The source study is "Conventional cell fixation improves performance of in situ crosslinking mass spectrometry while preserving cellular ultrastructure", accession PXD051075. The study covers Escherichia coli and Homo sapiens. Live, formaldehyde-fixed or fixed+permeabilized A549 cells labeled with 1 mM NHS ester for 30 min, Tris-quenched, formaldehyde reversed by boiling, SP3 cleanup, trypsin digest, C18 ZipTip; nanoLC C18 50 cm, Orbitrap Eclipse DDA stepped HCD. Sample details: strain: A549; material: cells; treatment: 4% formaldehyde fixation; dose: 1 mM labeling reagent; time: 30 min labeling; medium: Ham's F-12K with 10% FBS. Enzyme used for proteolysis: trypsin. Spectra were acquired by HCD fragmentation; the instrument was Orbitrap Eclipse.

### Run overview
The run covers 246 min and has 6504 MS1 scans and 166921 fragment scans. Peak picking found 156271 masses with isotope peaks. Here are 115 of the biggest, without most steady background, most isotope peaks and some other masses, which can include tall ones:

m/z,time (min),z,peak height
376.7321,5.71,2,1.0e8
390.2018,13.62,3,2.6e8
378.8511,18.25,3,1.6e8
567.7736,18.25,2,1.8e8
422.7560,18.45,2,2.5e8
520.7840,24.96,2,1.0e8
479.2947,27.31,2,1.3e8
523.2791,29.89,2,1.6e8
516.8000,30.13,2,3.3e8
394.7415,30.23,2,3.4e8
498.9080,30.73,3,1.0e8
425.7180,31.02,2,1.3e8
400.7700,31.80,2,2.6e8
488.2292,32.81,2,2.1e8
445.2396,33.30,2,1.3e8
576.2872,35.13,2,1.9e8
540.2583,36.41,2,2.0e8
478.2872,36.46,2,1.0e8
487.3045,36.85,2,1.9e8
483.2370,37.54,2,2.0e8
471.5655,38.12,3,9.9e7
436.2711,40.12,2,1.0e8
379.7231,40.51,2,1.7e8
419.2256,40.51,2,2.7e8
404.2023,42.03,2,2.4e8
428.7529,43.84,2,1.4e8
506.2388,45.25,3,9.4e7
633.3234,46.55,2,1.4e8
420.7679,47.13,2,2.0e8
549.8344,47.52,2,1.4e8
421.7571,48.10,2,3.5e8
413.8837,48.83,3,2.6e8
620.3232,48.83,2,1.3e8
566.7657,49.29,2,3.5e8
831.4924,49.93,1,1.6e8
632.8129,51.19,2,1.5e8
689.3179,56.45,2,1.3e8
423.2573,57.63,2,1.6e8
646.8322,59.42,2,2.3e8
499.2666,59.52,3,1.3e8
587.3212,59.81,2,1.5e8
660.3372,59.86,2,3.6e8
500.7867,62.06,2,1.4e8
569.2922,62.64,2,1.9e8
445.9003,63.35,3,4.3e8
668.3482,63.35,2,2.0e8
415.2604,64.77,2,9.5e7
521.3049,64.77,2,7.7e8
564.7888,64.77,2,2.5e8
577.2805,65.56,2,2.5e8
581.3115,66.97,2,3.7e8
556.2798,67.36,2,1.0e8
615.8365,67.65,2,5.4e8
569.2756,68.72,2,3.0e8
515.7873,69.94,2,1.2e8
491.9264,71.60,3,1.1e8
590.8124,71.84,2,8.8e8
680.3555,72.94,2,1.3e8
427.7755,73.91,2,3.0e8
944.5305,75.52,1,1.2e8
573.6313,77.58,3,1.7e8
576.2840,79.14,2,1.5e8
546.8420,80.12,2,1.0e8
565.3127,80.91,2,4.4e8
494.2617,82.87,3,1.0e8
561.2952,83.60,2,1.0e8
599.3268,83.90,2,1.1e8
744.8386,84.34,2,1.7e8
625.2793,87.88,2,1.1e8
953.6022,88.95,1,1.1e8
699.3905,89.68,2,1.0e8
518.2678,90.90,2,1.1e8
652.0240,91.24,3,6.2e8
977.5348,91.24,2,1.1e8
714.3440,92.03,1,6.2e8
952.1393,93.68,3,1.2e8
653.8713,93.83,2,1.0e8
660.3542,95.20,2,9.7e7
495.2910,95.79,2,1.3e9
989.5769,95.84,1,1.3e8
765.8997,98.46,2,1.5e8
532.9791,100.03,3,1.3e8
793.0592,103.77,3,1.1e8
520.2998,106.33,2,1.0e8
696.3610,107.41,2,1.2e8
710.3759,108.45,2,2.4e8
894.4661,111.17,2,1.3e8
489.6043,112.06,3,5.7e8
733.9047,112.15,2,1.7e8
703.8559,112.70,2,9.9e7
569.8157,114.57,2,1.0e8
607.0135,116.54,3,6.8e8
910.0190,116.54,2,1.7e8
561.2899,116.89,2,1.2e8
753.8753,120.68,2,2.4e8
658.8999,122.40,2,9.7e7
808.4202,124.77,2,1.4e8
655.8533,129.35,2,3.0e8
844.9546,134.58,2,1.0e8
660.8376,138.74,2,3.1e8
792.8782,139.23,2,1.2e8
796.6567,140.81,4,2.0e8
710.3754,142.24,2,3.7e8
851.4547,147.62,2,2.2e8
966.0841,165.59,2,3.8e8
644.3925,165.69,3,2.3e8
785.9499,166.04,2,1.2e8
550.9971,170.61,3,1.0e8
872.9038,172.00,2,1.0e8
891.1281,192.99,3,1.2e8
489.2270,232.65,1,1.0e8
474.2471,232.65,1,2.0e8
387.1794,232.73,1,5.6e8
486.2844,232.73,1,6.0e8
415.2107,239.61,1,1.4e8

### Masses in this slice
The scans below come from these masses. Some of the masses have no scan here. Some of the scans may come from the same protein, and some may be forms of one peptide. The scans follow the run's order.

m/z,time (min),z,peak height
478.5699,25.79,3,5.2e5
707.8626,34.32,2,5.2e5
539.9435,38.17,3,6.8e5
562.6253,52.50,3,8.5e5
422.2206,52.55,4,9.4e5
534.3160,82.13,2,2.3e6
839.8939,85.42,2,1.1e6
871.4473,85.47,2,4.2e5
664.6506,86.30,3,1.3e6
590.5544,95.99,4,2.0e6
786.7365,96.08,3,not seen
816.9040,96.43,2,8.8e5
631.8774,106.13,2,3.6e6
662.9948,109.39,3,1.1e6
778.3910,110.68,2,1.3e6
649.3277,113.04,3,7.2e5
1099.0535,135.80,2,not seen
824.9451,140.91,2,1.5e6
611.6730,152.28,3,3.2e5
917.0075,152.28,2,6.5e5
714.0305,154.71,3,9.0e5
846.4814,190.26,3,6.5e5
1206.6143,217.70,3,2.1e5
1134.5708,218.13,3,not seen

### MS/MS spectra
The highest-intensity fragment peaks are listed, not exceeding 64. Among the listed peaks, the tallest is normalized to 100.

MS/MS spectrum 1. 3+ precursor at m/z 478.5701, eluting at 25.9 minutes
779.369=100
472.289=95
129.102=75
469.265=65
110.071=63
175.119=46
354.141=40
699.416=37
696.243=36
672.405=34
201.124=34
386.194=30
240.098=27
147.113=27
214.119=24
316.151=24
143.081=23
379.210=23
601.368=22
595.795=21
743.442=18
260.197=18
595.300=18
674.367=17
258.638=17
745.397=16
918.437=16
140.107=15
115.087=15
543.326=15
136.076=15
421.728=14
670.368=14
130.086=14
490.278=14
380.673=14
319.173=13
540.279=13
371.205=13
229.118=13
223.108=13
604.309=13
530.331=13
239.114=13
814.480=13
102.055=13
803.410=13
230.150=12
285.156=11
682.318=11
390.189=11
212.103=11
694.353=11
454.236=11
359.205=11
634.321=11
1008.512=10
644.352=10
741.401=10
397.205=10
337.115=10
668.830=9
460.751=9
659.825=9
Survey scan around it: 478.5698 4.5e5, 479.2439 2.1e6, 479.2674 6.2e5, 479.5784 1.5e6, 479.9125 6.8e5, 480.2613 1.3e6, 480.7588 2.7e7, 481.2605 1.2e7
Fragment assignments: 102.055 [Imm-E]; 110.071 [Imm-H]; 175.119 [y1]; 258.638 [b5++]; 316.151 [b6++]; 359.205 [y3]; 379.210 [b4]; 380.673 [b7++]; 543.326 [y4]; 674.367 [y5]; 803.410 [y6]; 918.437 [y7]
Best candidate: HGLAHDEMK(prop)SPR, 90%
Source protein: Thyroid hormone receptor-associated protein 3 (THRAP3, Q9Y2W1)

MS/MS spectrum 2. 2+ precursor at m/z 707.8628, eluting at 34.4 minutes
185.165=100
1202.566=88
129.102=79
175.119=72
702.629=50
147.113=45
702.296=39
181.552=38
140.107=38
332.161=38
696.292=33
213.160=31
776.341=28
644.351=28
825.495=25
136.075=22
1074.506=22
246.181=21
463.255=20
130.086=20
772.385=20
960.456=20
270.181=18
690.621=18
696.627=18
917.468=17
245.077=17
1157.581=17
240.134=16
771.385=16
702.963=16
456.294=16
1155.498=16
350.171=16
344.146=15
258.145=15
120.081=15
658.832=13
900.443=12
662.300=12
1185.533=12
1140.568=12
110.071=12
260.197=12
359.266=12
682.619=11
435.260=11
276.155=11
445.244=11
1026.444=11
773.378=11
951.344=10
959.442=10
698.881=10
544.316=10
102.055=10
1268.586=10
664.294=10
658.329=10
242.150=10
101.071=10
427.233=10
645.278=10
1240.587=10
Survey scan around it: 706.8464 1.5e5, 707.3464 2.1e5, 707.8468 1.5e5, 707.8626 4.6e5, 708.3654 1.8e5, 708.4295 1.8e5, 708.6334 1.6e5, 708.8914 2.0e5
Fragment assignments: 101.071 [Imm-Q]; 102.055 [Imm-E]; 129.102 [y1-H2O]; 130.086 [y1-NH3]; 147.113 [y1]; 185.165 [a2]; 213.160 [b2]; 242.150 [IGA internal]; 258.145 [y2-H2O]; 270.181 [b3]; 276.155 [y2]; 427.233 [K(prop)NQ internal]; 645.278 [y5-NH3]; 658.329 [y11++]; 658.832 [y11++ isotope]; 662.300 [y5]; 776.341 [y6]; 960.456 [y7]; 1074.506 [y8]; 1185.533 [y10-NH3]; 1202.566 [y10]
Best candidate: VIGANK(prop)NQEEEK, 90%
Source protein: Thyroid hormone receptor-associated protein 3 (THRAP3, Q9Y2W1)

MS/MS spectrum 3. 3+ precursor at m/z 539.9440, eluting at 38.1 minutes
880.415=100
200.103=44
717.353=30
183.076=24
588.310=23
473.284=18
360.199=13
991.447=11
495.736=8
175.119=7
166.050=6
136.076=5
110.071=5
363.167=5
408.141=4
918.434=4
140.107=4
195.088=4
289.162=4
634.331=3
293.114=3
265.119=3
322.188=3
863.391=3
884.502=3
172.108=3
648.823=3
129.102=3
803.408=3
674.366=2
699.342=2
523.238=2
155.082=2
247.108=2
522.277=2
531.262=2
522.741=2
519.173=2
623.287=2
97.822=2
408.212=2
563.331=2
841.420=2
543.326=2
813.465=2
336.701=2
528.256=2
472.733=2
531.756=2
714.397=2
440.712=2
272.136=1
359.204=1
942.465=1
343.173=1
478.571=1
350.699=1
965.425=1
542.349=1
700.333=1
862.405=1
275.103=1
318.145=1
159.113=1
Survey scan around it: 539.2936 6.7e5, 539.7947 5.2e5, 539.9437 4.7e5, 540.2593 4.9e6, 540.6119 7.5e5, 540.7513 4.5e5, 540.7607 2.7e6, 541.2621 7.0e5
Relative to scan 1, this peptide measures about 184.12 Da heavier. Recurring here: that scan's y1, y3, y4, y5, y6 and y7. Moved by the same mass, divided by the ion's charge: that scan's b4 to 563.331 (b5 here), b5++ to 350.699 (b6++ here), b6++ to 408.212 (b7++ here), b7++ to 472.733 (b8++ here).
Fragment assignments: 110.071 [Imm-H]; 175.119 [y1]; 322.188 [b2]; 350.699 [b6++]; 359.204 [y3]; 408.212 [b7++]; 472.733 [b8++]; 478.571 [y12+++]; 528.256 [y8++]; 543.326 [y4]; 563.331 [b5]; 648.823 [y11++]; 674.366 [y5]; 717.353 [y12++]; 803.408 [y6]; 918.434 [y7]
Best candidate: K(prop)HGLAHDEMK(prop)SPR, 85%
Source protein: Thyroid hormone receptor-associated protein 3 (THRAP3, Q9Y2W1)

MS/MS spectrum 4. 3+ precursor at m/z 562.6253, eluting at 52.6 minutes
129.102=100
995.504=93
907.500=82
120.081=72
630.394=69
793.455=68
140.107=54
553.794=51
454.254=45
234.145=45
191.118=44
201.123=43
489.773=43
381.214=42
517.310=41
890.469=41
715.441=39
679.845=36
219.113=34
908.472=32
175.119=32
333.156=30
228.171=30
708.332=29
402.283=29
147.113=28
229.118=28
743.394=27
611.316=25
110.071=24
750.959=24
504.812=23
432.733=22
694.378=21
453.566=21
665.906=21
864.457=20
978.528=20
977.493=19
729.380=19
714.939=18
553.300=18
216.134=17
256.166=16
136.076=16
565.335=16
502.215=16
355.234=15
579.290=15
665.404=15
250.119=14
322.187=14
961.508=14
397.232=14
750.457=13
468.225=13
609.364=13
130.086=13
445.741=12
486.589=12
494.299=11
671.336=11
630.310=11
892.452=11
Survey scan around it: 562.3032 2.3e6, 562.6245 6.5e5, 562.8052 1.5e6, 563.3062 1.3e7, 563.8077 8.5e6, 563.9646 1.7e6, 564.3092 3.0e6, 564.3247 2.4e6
Fragment assignments: 110.071 [Imm-H]; 120.081 [Imm-F]; 175.119 [y1]; 201.123 [a2]; 229.118 [b2]; 322.187 [y2]; 453.566 [y10+++]; 486.589 [y11+++]; 489.773 [b8++]; 579.290 [y4]; 611.316 [y9++]; 671.336 [y10-NH3++]; 679.845 [y10++]; 708.332 [y5]; 729.380 [y11++]; 892.452 [y6]; 961.508 [b8-NH3]
Best candidate: DLVHSNKK(prop)EQEFR, 85%
Source protein: Thyroid hormone receptor-associated protein 3 (THRAP3, Q9Y2W1)

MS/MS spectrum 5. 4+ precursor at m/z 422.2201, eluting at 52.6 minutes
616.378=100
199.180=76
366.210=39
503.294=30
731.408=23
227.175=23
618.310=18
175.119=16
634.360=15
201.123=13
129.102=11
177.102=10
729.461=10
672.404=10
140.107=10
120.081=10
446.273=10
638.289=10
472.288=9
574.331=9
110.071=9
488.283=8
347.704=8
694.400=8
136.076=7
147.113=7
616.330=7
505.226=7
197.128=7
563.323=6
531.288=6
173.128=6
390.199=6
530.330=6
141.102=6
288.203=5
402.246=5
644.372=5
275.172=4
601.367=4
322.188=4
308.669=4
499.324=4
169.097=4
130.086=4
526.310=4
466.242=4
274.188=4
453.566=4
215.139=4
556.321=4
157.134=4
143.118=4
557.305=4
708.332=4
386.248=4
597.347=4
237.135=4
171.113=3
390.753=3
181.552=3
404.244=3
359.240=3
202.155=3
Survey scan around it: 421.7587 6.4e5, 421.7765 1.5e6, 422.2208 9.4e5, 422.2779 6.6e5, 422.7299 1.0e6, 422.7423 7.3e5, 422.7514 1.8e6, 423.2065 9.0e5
Fragment assignments: 110.071 [Imm-H]; 120.081 [Imm-F]; 175.119 [y1]; 201.123 [a2]; 322.188 [y2]; 453.566 [y10+++]; 708.332 [y5]
Best candidate: DLVHSNK(prop)KEQEFR, 15%; else DLVHSNKK(prop)EQEFR, 15%
Source protein: Thyroid hormone receptor-associated protein 3 (THRAP3, Q9Y2W1), if the peptide is right

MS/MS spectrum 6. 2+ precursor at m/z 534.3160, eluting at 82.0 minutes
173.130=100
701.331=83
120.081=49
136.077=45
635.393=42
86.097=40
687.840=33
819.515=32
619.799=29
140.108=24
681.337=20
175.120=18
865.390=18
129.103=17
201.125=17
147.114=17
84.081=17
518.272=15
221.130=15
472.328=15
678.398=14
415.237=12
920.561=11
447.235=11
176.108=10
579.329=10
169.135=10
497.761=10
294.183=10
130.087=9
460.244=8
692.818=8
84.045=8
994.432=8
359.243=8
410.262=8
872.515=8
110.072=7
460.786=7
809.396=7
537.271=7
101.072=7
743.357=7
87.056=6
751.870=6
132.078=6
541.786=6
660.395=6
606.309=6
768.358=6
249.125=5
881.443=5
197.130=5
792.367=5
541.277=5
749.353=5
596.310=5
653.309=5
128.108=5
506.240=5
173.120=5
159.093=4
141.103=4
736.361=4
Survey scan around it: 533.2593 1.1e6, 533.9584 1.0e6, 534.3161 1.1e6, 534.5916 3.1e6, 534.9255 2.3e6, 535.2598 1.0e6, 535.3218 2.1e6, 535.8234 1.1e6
Fragment assignments: 86.097 [Imm-L/I]; 120.081 [Imm-F]; 136.077 [Imm-Y]; 175.120 [y1]; 221.130 [a2]; 249.125 [b2]; 359.243 [y2]; 410.262 [y5++]; 415.237 [b3-H2O]; 460.786 [y6++]; 472.328 [y3]; 596.310 [b4]; 635.393 [y4]; 819.515 [y5]; 920.561 [y6]
Best candidate: FTK(prop)YLK(prop)R, 90%
Source protein: Thyroid hormone receptor-associated protein 3 (THRAP3, Q9Y2W1)

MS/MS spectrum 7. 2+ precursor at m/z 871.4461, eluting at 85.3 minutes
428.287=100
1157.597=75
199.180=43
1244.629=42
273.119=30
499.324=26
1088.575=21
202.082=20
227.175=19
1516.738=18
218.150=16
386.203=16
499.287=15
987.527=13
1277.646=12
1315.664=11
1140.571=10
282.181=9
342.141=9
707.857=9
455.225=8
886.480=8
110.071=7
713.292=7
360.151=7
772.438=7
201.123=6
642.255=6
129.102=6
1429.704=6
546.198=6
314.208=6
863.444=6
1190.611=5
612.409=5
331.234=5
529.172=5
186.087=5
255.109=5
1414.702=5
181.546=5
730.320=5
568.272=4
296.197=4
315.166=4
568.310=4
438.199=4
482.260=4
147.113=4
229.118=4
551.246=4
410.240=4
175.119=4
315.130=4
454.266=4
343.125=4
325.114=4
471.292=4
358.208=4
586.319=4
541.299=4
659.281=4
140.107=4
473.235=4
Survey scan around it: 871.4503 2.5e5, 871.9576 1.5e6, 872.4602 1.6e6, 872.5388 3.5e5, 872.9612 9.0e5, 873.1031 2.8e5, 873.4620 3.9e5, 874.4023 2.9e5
Fragment assignments: no assignments
Best candidate: no confident match

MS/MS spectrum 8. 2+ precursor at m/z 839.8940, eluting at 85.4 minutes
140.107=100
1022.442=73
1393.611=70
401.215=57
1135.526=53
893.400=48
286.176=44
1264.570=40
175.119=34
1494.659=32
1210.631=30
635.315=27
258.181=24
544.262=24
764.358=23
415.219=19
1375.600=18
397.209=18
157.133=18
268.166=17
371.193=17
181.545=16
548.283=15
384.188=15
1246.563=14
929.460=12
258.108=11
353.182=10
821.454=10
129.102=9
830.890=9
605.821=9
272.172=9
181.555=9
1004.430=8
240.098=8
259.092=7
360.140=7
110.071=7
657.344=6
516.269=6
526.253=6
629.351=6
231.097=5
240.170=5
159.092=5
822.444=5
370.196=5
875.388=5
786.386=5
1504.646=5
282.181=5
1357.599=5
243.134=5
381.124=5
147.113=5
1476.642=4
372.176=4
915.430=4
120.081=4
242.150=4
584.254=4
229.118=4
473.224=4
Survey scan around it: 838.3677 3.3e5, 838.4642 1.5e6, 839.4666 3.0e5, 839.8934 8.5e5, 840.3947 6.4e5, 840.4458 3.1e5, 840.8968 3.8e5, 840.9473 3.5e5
Fragment assignments: 120.081 [Imm-F]; 157.133 [a1]; 175.119 [y1]; 231.097 [TE internal]; 243.134 [EL internal]; 258.181 [a2]; 259.092 [EE internal]; 268.166 [b2-H2O]; 286.176 [b2]; 360.140 [TEE internal]; 372.176 [EEL internal]; 384.188 [y3-NH3]; 397.209 [b3-H2O]; 401.215 [y3]; 415.219 [b3]; 473.224 [TEEL internal]; 516.269 [a4]; 526.253 [b4-H2O]; 544.262 [b4]; 548.283 [y4]; 629.351 [a5]; 635.315 [y5]; 657.344 [b5]; 764.358 [y6]; 786.386 [b6]; 830.890 [parent-H2O++]; 875.388 [y7-H2O]; 893.400 [y7]; 915.430 [b7]; 1004.430 [y8-H2O]; 1022.442 [y8]; 1135.526 [y9]; 1246.563 [y10-H2O]; 1264.570 [y10]; 1393.611 [y11]; 1476.642 [y12-H2O]; 1494.659 [y12]
Best candidate: K(prop)TEELEEESFPER, 90%
Source protein: Thyroid hormone receptor-associated protein 3 (THRAP3, Q9Y2W1)

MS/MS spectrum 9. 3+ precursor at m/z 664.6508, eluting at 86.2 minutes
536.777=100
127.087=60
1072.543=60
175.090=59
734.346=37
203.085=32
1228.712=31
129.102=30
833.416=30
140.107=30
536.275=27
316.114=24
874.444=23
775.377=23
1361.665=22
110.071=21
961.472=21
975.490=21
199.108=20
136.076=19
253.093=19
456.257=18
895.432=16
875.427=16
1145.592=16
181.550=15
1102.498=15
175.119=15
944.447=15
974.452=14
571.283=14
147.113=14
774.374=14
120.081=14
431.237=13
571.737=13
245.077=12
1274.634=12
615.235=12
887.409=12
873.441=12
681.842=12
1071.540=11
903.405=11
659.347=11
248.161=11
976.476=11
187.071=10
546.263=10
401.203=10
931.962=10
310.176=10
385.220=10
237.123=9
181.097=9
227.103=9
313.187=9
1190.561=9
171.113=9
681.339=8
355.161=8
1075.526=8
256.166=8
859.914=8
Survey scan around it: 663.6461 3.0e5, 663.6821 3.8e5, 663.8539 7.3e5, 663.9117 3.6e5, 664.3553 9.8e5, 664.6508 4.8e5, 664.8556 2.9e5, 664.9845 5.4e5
Fragment assignments: 110.071 [Imm-H]; 129.102 [y1-H2O]; 136.076 [Imm-Y]; 147.113 [y1]; 175.090 [a2]; 203.085 [b2]; 248.161 [y2]; 316.114 [ADE internal]; 385.220 [y3]; 401.203 [SEK(prop) internal]; 456.257 [y4]; 571.283 [y5]; 681.339 [y11++]; 681.842 [y11++ isotope]; 734.346 [y6]; 833.416 [y7]; 859.914 [y14++]; 895.432 [y15++]; 944.447 [y8-NH3]; 961.472 [y8]; 1145.592 [y9]; 1274.634 [y10]; 1361.665 [y11]
Best candidate: AMADELSEK(prop)QVYDAHTK, 90%
Source protein: Caveolin-1 (CAV1, Q03135)

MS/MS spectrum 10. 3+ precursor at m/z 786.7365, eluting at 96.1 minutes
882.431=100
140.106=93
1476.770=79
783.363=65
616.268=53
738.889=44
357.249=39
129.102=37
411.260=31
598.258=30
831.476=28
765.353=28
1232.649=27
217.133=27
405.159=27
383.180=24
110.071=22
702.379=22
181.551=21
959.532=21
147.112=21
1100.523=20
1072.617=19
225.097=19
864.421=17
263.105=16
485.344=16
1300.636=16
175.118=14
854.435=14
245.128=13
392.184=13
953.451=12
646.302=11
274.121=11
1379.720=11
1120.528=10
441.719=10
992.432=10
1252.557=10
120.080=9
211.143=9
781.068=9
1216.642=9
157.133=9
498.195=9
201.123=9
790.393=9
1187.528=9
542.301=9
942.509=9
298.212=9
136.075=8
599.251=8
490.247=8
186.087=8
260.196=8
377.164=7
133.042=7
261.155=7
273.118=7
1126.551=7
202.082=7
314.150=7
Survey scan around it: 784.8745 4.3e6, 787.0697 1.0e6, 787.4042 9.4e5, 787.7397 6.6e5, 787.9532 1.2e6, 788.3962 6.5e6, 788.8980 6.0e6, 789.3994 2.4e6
Fragment assignments: 110.071 [Imm-H]; 120.080 [Imm-F]; 129.102 [y1-H2O]; 133.042 [Imm-C(cam)]; 147.112 [y1]; 211.143 [PL internal]; 217.133 [PF-CO internal]; 225.097 [b2]; 245.128 [PF internal]; 260.196 [y2]; 274.121 [C(cam)L internal]; 357.249 [y3]; 383.180 [b7-H2O++]; 392.184 [b7++]; 405.159 [PFC(cam) internal]; 441.719 [b8++]; 485.344 [y4]; 490.247 [b9++]; 498.195 [b5]; 646.302 [PFC(cam)LQ internal]; 738.889 [y12++]; 765.353 [b7-H2O]; 783.363 [b7]; 831.476 [y7]; 854.435 [a8]; 864.421 [b8-H2O]; 882.431 [b8]; 942.509 [y8-NH3]; 959.532 [y8]; 1072.617 [y9]; 1126.551 [b10]; 1232.649 [y10]; 1379.720 [y11]; 1476.770 [y12]
Best candidate: HSTGDTK(prop)VPFC(cam)LQSC(cam)VKPLK, 90%
Source protein: Glutaminase kidney isoform, mitochondrial (GLS, O94925)

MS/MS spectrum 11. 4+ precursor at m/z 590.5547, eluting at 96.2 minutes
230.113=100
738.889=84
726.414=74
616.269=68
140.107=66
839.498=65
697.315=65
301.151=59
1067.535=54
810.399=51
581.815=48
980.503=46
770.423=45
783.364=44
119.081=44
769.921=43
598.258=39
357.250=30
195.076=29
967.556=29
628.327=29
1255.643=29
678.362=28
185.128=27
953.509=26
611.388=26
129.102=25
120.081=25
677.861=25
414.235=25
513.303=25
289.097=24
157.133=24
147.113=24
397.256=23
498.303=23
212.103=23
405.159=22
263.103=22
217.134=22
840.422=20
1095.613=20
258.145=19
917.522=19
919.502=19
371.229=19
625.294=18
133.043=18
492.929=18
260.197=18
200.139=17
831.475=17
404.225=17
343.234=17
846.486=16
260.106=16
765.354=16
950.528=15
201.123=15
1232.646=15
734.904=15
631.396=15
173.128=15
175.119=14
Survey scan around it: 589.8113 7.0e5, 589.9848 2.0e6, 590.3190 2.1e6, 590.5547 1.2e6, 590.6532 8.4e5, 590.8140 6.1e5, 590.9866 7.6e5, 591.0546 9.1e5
Fragment assignments: 120.081 [Imm-F]; 129.102 [y1-H2O]; 133.043 [Imm-C(cam)]; 147.113 [y1]; 260.197 [y2]; 357.250 [y3]; 492.929 [y12+++]; 625.294 [b16+++]; 678.362 [y17+++]; 738.889 [y12++]; 765.354 [b7-H2O]; 783.364 [b7]; 831.475 [y7]; 1232.646 [y10]
Best candidate: HSTGDTK(prop)VPFC(cam)LQSC(cam)VKPLK as its M+1 isotope, 90%
Source protein: Glutaminase kidney isoform, mitochondrial (GLS, O94925)

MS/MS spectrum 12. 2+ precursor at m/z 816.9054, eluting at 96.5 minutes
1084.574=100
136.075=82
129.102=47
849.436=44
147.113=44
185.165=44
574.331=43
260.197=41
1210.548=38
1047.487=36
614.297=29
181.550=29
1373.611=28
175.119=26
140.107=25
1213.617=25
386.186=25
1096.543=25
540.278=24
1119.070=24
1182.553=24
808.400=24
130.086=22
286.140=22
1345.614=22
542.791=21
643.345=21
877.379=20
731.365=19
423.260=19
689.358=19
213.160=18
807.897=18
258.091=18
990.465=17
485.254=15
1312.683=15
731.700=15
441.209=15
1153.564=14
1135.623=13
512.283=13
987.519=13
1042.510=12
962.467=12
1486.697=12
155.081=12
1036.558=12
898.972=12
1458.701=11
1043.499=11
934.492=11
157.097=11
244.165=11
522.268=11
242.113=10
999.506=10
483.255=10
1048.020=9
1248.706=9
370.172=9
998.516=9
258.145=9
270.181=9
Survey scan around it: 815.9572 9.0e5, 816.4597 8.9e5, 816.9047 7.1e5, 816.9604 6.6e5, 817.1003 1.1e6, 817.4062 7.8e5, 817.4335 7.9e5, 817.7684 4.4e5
Fragment assignments: 129.102 [y1-H2O]; 130.086 [y1-NH3]; 136.075 [Imm-Y]; 147.113 [y1]; 260.197 [y2]; 423.260 [y3]; 643.345 [y5]; 807.897 [parent-H2O++]; 808.400 [parent-H2O++ isotope]; 877.379 [b8]; 962.467 [a9]; 990.465 [b9]; 1047.487 [b10]; 1182.553 [a11]; 1210.548 [b11]; 1345.614 [a12]; 1373.611 [b12]; 1458.701 [a13]; 1486.697 [b13]
Best candidate: ESGDRNFAIGYYLK, 90%
Source protein: Glutaminase kidney isoform, mitochondrial (GLS, O94925)

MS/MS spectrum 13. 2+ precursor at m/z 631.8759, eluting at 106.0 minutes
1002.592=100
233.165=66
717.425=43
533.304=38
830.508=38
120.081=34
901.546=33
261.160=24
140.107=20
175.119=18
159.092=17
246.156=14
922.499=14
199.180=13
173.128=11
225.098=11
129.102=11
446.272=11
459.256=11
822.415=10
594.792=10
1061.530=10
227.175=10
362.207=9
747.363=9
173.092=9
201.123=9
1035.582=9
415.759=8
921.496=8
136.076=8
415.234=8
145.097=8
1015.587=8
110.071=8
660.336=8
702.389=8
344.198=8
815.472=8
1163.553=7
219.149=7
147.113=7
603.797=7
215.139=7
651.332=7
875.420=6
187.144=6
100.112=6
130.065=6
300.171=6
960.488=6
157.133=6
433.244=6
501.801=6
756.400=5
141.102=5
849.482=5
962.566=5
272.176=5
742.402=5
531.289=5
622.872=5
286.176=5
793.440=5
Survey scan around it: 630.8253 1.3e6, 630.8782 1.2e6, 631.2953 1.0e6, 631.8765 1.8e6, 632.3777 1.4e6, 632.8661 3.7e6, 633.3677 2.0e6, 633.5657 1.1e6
Fragment assignments: 120.081 [Imm-F]; 145.097 [TA-CO internal]; 173.092 [TA internal]; 175.119 [y1]; 187.144 [IT-CO internal]; 215.139 [IT internal]; 233.165 [a2]; 261.160 [b2]; 286.176 [ITA internal]; 344.198 [b3-H2O]; 362.207 [b3]; 415.234 [b4-H2O]; 415.759 [y7++]; 433.244 [b4]; 446.272 [y4]; 501.801 [y9++]; 533.304 [y5]; 622.872 [parent-H2O++]; 717.425 [y6]; 830.508 [y7]; 901.546 [y8]; 1002.592 [y9]
Best candidate: FITALK(prop)STGLR, 90%
Source protein: Glutaminase kidney isoform, mitochondrial (GLS, O94925)

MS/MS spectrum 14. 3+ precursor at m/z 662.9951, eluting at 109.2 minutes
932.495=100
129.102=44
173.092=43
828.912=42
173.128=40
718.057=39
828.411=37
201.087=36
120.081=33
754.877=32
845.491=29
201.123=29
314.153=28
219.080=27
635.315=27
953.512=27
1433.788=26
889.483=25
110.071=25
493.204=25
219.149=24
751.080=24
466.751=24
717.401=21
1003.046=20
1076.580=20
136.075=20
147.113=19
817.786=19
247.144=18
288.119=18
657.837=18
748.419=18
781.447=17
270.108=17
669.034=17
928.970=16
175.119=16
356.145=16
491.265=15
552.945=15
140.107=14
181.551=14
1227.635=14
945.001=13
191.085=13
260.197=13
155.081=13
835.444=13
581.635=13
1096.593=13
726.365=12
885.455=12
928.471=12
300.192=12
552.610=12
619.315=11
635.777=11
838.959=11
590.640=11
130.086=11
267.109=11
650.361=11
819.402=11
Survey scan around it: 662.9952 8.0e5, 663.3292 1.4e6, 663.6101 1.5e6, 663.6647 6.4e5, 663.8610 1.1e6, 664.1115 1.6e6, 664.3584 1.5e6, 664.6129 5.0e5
Fragment assignments: 110.071 [Imm-H]; 120.081 [Imm-F]; 129.102 [y1-H2O]; 130.086 [y1-NH3]; 147.113 [y1]; 191.085 [a2]; 219.080 [b2]; 260.197 [y2]; 314.153 [b3-H2O]; 491.265 [y4]; 552.610 [y16+++]; 552.945 [y16+++ isotope]; 619.315 [y18+++]; 635.777 [b13++]; 657.837 [y13++]; 726.365 [y14++]; 754.877 [y15++]; 819.402 [y16-H2O++]; 828.411 [y16++]; 828.912 [y16++ isotope]; 845.491 [y8]; 928.471 [y18++]; 928.970 [y18++ isotope]; 1096.593 [y11]; 1227.635 [y12]
Best candidate: MSIFGHSMGGHGALIC(cam)ALK, 99%
Source protein: S-formylglutathione hydrolase (ESD, P10768)

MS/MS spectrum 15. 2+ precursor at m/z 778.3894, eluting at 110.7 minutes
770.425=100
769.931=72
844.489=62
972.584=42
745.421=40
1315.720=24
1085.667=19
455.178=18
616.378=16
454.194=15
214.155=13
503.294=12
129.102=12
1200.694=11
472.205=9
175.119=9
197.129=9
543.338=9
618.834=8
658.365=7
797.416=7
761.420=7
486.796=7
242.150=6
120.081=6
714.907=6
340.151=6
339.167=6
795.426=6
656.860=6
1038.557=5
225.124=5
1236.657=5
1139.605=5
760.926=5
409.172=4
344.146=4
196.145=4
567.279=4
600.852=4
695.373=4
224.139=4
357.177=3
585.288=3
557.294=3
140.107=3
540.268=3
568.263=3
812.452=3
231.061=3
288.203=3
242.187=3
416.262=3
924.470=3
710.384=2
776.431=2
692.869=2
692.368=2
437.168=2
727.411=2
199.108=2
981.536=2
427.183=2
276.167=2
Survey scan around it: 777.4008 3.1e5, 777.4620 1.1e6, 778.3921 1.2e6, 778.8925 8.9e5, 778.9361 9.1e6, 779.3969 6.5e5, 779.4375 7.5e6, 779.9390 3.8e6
Fragment assignments: 120.081 [Imm-F]; 175.119 [y1]; 276.167 [y2]; 618.834 [y11++]; 692.368 [y12++]; 692.869 [y12++ isotope]; 710.384 [y6]; 797.416 [y7]; 981.536 [y8]; 1038.557 [y9]; 1139.605 [y10]; 1236.657 [y11]
Best candidate: GDFPTGK(prop)SSFSITR, 40%
Source protein: Thyroid hormone receptor-associated protein 3 (THRAP3, Q9Y2W1), if the peptide is right

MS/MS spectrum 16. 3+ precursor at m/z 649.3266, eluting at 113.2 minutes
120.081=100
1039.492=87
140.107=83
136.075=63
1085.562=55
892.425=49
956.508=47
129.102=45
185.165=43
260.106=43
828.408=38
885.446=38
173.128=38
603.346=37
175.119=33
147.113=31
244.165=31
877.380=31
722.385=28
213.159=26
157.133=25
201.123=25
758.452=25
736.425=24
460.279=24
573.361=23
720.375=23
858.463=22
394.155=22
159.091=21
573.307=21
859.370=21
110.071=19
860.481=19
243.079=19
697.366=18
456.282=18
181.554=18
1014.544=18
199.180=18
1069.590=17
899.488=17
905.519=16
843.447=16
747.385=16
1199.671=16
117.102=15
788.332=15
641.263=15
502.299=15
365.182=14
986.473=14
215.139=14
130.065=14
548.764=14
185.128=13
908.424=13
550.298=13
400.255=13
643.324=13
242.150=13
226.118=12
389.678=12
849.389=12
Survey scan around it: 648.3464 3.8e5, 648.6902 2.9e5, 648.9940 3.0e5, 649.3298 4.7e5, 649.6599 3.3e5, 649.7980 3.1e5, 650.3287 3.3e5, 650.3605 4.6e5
Fragment assignments: 120.081 [Imm-F]; 129.102 [y1-H2O]; 136.075 [Imm-Y]; 147.113 [y1]; 242.150 [AIG internal]; 460.279 [y3]; 573.361 [y4]; 641.263 [b6-H2O]; 643.324 [parent-H2O+++]; 736.425 [y5]; 788.332 [b7-H2O]; 849.389 [a8]; 859.370 [b8-H2O]; 877.380 [b8]; 899.488 [y6]; 956.508 [y7]; 1069.590 [y8]
Best candidate: ESGDRNFAIGYYLK(prop)EK, 40%
Source protein: Glutaminase kidney isoform, mitochondrial (GLS, O94925), if the peptide is right

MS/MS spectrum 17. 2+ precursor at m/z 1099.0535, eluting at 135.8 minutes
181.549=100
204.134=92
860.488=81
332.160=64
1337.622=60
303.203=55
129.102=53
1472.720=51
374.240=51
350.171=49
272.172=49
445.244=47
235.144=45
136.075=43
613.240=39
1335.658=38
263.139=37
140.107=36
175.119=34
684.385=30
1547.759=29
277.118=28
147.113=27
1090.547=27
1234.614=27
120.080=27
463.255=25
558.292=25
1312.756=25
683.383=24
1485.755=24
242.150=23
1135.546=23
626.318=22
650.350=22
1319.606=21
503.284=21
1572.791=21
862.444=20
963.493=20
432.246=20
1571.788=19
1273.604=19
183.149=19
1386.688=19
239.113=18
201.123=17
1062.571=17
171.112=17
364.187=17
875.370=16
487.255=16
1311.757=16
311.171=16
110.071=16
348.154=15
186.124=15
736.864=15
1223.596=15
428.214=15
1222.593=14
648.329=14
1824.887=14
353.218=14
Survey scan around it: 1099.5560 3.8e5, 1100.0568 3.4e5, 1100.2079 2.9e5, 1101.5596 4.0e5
Fragment assignments: 110.071 [Imm-H]; 120.080 [Imm-F]; 129.102 [y1-H2O]; 136.075 [Imm-Y]; 147.113 [y1]; 171.112 [AV internal]; 186.124 [y2-H2O]; 201.123 [SI internal]; 204.134 [y2]; 235.144 [a2]; 239.113 [HT internal]; 263.139 [b2]; 277.118 [FE internal]; 303.203 [y3]; 332.160 [b3-H2O]; 348.154 [FEA internal]; 350.171 [b3]; 364.187 [YSI internal]; 374.240 [y4]; 445.244 [b4-H2O]; 463.255 [b4]; 487.255 [PLFE internal]; 503.284 [y5]; 558.292 [PLFEA internal]; 626.318 [b5]; 650.350 [y6]; 736.864 [y13++]; 860.488 [y8]; 862.444 [b7]; 963.493 [b8]; 1062.571 [b9]; 1090.547 [parent-NH3++]; 1135.546 [y10]; 1222.593 [b10]; 1223.596 [b10 isotope]; 1234.614 [y11]; 1319.606 [b11-H2O]; 1335.658 [y12]; 1337.622 [b11]; 1472.720 [y13]; 1547.759 [b13]; 1571.788 [y14]; 1572.791 [y14 isotope]
Best candidate: VYSIYVHTVC(cam)DPLFEAVGK, 99%
Source protein: Caveolin-1 (CAV1, Q03135)

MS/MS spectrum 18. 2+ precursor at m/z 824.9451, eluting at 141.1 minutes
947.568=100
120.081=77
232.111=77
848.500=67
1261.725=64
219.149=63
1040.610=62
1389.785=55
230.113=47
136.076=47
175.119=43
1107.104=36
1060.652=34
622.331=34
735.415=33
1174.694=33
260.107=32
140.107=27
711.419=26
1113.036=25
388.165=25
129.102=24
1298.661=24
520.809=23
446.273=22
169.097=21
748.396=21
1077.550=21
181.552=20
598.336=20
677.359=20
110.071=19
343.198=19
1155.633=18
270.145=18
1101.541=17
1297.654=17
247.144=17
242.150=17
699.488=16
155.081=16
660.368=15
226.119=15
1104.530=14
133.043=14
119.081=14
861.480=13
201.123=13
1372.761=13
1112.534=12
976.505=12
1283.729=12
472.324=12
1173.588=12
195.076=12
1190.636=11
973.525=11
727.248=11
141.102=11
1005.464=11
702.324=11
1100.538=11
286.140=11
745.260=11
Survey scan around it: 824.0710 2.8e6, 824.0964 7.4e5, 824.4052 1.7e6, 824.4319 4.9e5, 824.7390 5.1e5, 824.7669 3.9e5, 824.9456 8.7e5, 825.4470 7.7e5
Fragment assignments: 120.081 [Imm-F]; 133.043 [a1]; 175.119 [y1]; 230.113 [TQ internal]; 232.111 [a2]; 260.107 [b2]; 343.198 [LTQ internal]; 388.165 [b3]; 622.331 [y5]; 702.324 [b6]; 735.415 [y6]; 848.500 [y7]; 947.568 [y8]; 1060.652 [y9]; 1174.694 [y10]; 1261.725 [y11]; 1372.761 [y12-NH3]; 1389.785 [y12]
Best candidate: C(cam)VQSNIVLLTQAFR, 99%
Source protein: Glutaminase kidney isoform, mitochondrial (GLS, O94925)

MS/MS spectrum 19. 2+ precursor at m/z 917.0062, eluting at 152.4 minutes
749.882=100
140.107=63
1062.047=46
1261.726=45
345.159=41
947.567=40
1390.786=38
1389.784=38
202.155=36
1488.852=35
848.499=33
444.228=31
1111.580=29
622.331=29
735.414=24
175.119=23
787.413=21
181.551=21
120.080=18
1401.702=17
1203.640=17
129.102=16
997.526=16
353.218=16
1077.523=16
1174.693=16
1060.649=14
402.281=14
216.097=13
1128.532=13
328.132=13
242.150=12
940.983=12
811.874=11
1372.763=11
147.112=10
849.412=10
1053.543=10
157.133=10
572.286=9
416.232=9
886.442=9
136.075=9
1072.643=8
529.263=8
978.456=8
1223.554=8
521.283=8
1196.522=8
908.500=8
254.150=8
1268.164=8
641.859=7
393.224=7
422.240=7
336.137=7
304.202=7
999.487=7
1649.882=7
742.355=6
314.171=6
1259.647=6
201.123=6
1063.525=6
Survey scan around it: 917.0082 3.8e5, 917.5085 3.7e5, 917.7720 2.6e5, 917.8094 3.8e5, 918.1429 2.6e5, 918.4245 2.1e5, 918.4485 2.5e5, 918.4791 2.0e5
Compared with scan 18, the neutral mass is about 184.12 Da heavier. Shared peaks include that scan's y5, y6, y7, y8, y9, y10, y11 and y12. Moved by the same mass: scan 18's b2 to 444.228 (b3 here), b3 to 572.286 (b4 here), b6 to 886.442 (b7 here).
Fragment assignments: 120.080 [Imm-F]; 157.133 [a1]; 175.119 [y1]; 216.097 [QS internal]; 328.132 [b2-NH3]; 345.159 [b2]; 393.224 [y3]; 416.232 [a3]; 444.228 [b3]; 521.283 [y4]; 572.286 [b4]; 622.331 [y5]; 735.414 [y6]; 848.499 [y7]; 886.442 [b7]; 908.500 [parent-NH3++]; 947.567 [y8]; 1060.649 [y9]; 1174.693 [y10]; 1261.726 [y11]; 1372.763 [y12-NH3]; 1389.784 [y12]; 1390.786 [y12 isotope]; 1488.852 [y13]
Best candidate: K(prop)C(cam)VQSNIVLLTQAFR, 90%
Source protein: Glutaminase kidney isoform, mitochondrial (GLS, O94925)

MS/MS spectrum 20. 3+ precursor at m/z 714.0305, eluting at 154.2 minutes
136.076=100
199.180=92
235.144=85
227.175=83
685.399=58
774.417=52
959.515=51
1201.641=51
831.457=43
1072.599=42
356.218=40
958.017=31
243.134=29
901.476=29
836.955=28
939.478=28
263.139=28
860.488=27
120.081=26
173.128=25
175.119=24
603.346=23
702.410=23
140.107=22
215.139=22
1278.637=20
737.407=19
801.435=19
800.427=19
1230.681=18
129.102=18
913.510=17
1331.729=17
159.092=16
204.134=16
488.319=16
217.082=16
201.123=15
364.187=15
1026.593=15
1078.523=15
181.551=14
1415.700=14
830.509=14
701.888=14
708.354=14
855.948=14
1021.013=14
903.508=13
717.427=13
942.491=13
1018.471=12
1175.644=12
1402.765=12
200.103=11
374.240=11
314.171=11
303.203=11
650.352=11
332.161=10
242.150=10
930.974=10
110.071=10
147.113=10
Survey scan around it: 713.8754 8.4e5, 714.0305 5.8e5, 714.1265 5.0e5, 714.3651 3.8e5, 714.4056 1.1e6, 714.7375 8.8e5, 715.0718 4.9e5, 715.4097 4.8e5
Compared with scan 17, the neutral mass is about 57.02 Da lighter. The peaks in common include scan 17's b2, y1, y2, y3, y4, y6 and y8. Moved by the same mass, divided by the ion's charge: scan 17's y10 to 1078.523, y12 to 1278.637, y13 to 1415.700, y13++ to 708.354.
Fragment assignments: 110.071 [Imm-H]; 120.081 [Imm-F]; 129.102 [y1-H2O]; 136.076 [Imm-Y]; 147.113 [y1]; 204.134 [y2]; 235.144 [a2]; 263.139 [b2]; 303.203 [y3]; 332.161 [b3-H2O]; 364.187 [YSI internal]; 374.240 [y4]; 650.352 [y6]; 708.354 [y13++]; 860.488 [y8]; 939.478 [y17++]; 1021.013 [y18++]; 1078.523 [y10]; 1278.637 [y12]; 1415.700 [y13]
Best candidate: VYSIYVHTVCDPLFEAVGK, 99%
Source protein: Caveolin-1 (CAV1, Q03135)

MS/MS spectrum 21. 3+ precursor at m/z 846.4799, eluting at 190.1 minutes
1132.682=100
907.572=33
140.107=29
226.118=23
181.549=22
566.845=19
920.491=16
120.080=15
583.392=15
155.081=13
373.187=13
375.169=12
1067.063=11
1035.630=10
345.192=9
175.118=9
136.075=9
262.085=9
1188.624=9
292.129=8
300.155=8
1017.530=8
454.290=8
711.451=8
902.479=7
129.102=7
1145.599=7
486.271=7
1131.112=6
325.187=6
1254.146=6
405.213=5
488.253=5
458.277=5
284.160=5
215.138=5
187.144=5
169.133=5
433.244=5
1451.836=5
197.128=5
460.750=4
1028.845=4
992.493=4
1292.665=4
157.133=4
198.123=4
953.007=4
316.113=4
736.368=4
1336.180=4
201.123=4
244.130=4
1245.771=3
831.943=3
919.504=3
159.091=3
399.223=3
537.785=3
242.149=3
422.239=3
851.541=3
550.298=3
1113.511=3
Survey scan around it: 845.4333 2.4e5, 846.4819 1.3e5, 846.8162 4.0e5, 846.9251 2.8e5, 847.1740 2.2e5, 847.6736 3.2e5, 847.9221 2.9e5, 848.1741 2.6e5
Fragment assignments: 120.080 [Imm-F]; 155.081 [PG internal]; 169.133 [PV-CO internal]; 175.118 [y1]; 187.144 [IT-CO internal]; 197.128 [PV internal]; 198.123 [QP-CO internal]; 215.138 [IT internal]; 226.118 [QP internal]; 262.085 [b2]; 325.187 [PVQ internal]; 373.187 [PGAF internal]; 375.169 [b3]; 422.239 [PVQP internal]; 433.244 [TFK(prop) internal]; 454.290 [y8++]; 460.750 [b7++]; 486.271 [FK(prop)PG internal]; 488.253 [b4]; 537.785 [b9++]; 550.298 [PGAPVQ internal]; 566.845 [y11++]; 583.392 [y5]; 711.451 [y6]; 736.368 [b6]; 902.479 [b7-H2O]; 907.572 [y8]; 920.491 [b7]; 1035.630 [y10]; 1132.682 [y11]; 1145.599 [b10]; 1245.771 [y12]; 1292.665 [b11]
Best candidate: TC(cam)LITFK(prop)PGAFIPGAPVQPVVLR, 90%
Source protein: Lysophosphatidylcholine acyltransferase 1 (LPCAT1, Q8NF37)

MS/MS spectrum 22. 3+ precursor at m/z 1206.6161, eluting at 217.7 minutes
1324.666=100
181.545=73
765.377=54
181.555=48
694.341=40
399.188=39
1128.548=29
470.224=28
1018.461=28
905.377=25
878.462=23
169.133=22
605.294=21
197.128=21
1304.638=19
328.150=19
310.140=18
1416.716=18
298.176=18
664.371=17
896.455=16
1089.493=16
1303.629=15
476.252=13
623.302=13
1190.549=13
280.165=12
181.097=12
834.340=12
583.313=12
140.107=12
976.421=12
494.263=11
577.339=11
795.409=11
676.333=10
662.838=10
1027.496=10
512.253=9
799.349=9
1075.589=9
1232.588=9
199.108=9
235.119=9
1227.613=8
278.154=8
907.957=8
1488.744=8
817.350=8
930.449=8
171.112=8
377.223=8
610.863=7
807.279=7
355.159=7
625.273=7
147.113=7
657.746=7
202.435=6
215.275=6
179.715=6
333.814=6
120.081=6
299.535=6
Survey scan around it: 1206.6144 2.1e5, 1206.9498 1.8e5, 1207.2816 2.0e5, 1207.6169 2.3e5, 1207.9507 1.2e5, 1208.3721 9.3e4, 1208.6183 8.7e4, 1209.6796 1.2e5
Fragment assignments: 120.081 [Imm-F]; 147.113 [y1]; 169.133 [PV-CO internal]; 171.112 [PT-CO internal]; 181.097 [PT-H2O internal]; 197.128 [PV internal]; 199.108 [PT internal]; 235.119 [PH internal]; 278.154 [y2]; 280.165 [y5-H2O++]; 298.176 [PVT internal]; 310.140 [PTE-H2O internal]; 328.150 [PTE internal]; 377.223 [y3]; 399.188 [PTEA internal]; 470.224 [PTEAA internal]; 476.252 [b5-H2O]; 494.263 [b5]; 577.339 [y5]; 583.313 [PTEAAI internal]; 605.294 [b6-H2O]; 623.302 [b6]; 662.838 [y12++]; 664.371 [y6]; 676.333 [b7-H2O]; 694.341 [b7]; 765.377 [b8]; 795.409 [y7]; 878.462 [b9]; 896.455 [y8]; 1027.496 [y9]; 1128.548 [y10]; 1227.613 [y11]; 1324.666 [y12]
Best candidate: (pyro)-QALPTEAAILTLAPHSSYFDAIPVTMTMSSIVMK, 90%
Source protein: Lysophosphatidylcholine acyltransferase 1 (LPCAT1, Q8NF37)

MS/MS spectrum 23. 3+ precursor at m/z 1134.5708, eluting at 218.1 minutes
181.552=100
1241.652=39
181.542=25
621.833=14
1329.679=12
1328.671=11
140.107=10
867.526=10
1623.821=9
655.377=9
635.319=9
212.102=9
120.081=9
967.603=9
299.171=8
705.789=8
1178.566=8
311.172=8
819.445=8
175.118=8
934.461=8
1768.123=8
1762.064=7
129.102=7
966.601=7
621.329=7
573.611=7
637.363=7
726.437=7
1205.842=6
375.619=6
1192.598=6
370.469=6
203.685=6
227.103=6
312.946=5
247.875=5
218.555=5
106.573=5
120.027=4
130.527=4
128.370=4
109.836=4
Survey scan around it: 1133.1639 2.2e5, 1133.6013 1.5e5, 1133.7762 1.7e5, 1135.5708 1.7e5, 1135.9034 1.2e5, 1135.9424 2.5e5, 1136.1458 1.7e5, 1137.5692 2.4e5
Fragment assignments: 129.102 [y1-H2O]; 299.171 [AGGI internal]; 311.172 [VPN internal]; 621.329 [y11++]; 621.833 [y11++ isotope]; 635.319 [y6]; 637.363 [b8-H2O]; 655.377 [b8]; 819.445 [y7]; 867.526 [b10]; 934.461 [y8]; 966.601 [b11]; 967.603 [b11 isotope]; 1241.652 [y11]; 1328.671 [y12]; 1329.679 [y12 isotope]
Best candidate: SGVAGGILLVVPNVMGMMC(cam)WSPPLDK(prop)MGNSVK as its M+1 isotope, 35%; else SGVAGGILLVVPNVMGMMC(cam)WSPPLDKMGNSVK(prop) as its M+1 isotope, 5%
Source protein: Glutaminase kidney isoform, mitochondrial (GLS, O94925), if the peptide is right

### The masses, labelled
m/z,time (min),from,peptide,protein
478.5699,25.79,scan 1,HGLAHDEMK(prop)SPR,THRAP3
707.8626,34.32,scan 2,VIGANK(prop)NQEEEK,THRAP3
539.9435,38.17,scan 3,K(prop)HGLAHDEMK(prop)SPR,THRAP3
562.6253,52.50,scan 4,DLVHSNKK(prop)EQEFR,THRAP3
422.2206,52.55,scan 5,DLVHSNK(prop)KEQEFR (only a guess),"THRAP3, if the peptide is right"
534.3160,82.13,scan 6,FTK(prop)YLK(prop)R,THRAP3
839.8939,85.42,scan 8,K(prop)TEELEEESFPER,THRAP3
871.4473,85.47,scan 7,unknown,-
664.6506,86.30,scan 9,AMADELSEK(prop)QVYDAHTK,CAV1
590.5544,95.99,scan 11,HSTGDTK(prop)VPFC(cam)LQSC(cam)VKPLK as its M+1 isotope,GLS
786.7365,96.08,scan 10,HSTGDTK(prop)VPFC(cam)LQSC(cam)VKPLK,GLS
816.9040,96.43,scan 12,ESGDRNFAIGYYLK,GLS
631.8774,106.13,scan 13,FITALK(prop)STGLR,GLS
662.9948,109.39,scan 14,MSIFGHSMGGHGALIC(cam)ALK,ESD
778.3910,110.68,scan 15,GDFPTGK(prop)SSFSITR (only a guess),"THRAP3, if the peptide is right"
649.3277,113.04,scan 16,ESGDRNFAIGYYLK(prop)EK (only a guess),"GLS, if the peptide is right"
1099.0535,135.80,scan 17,VYSIYVHTVC(cam)DPLFEAVGK,CAV1
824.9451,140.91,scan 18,C(cam)VQSNIVLLTQAFR,GLS
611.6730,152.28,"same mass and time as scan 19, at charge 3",K(prop)C(cam)VQSNIVLLTQAFR,GLS
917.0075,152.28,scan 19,K(prop)C(cam)VQSNIVLLTQAFR,GLS
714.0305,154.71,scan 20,VYSIYVHTVCDPLFEAVGK,CAV1
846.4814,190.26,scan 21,TC(cam)LITFK(prop)PGAFIPGAPVQPVVLR,LPCAT1
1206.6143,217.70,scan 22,(pyro)-QALPTEAAILTLAPHSSYFDAIPVTMTMSSIVMK,LPCAT1
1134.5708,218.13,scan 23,SGVAGGILLVVPNVMGMMC(cam)WSPPLDK(prop)MGNSVK as its M+1 isotope (only a guess),"GLS, if the peptide is right"

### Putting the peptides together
- Scans 1, 2, 3, 4, 6 and 8: 6 peptides of Thyroid hormone receptor-associated protein 3 (THRAP3, Q9Y2W1). These scans cover residues 456-467, 486-498, 596-608, 654-660 and 688-700 of its 955 residues. Scans 5 and 15 may belong here too.
- Scans 9, 17 and 20: 2 peptides of Caveolin-1 (CAV1, Q03135). These scans cover residues 31-47 and 147-165 of its 178 residues.
- Scans 10, 11, 12, 13, 18 and 19: 5 peptides of Glutaminase kidney isoform, mitochondrial (GLS, O94925). These scans cover residues 159-169, 202-216, 273-292 and 383-396 of its 669 residues. Scans 16 and 23 may belong here too.
- Scans 21 and 22: 2 peptides of Lysophosphatidylcholine acyltransferase 1 (LPCAT1, Q8NF37). These scans cover residues 121-154 and 215-237 of its 534 residues.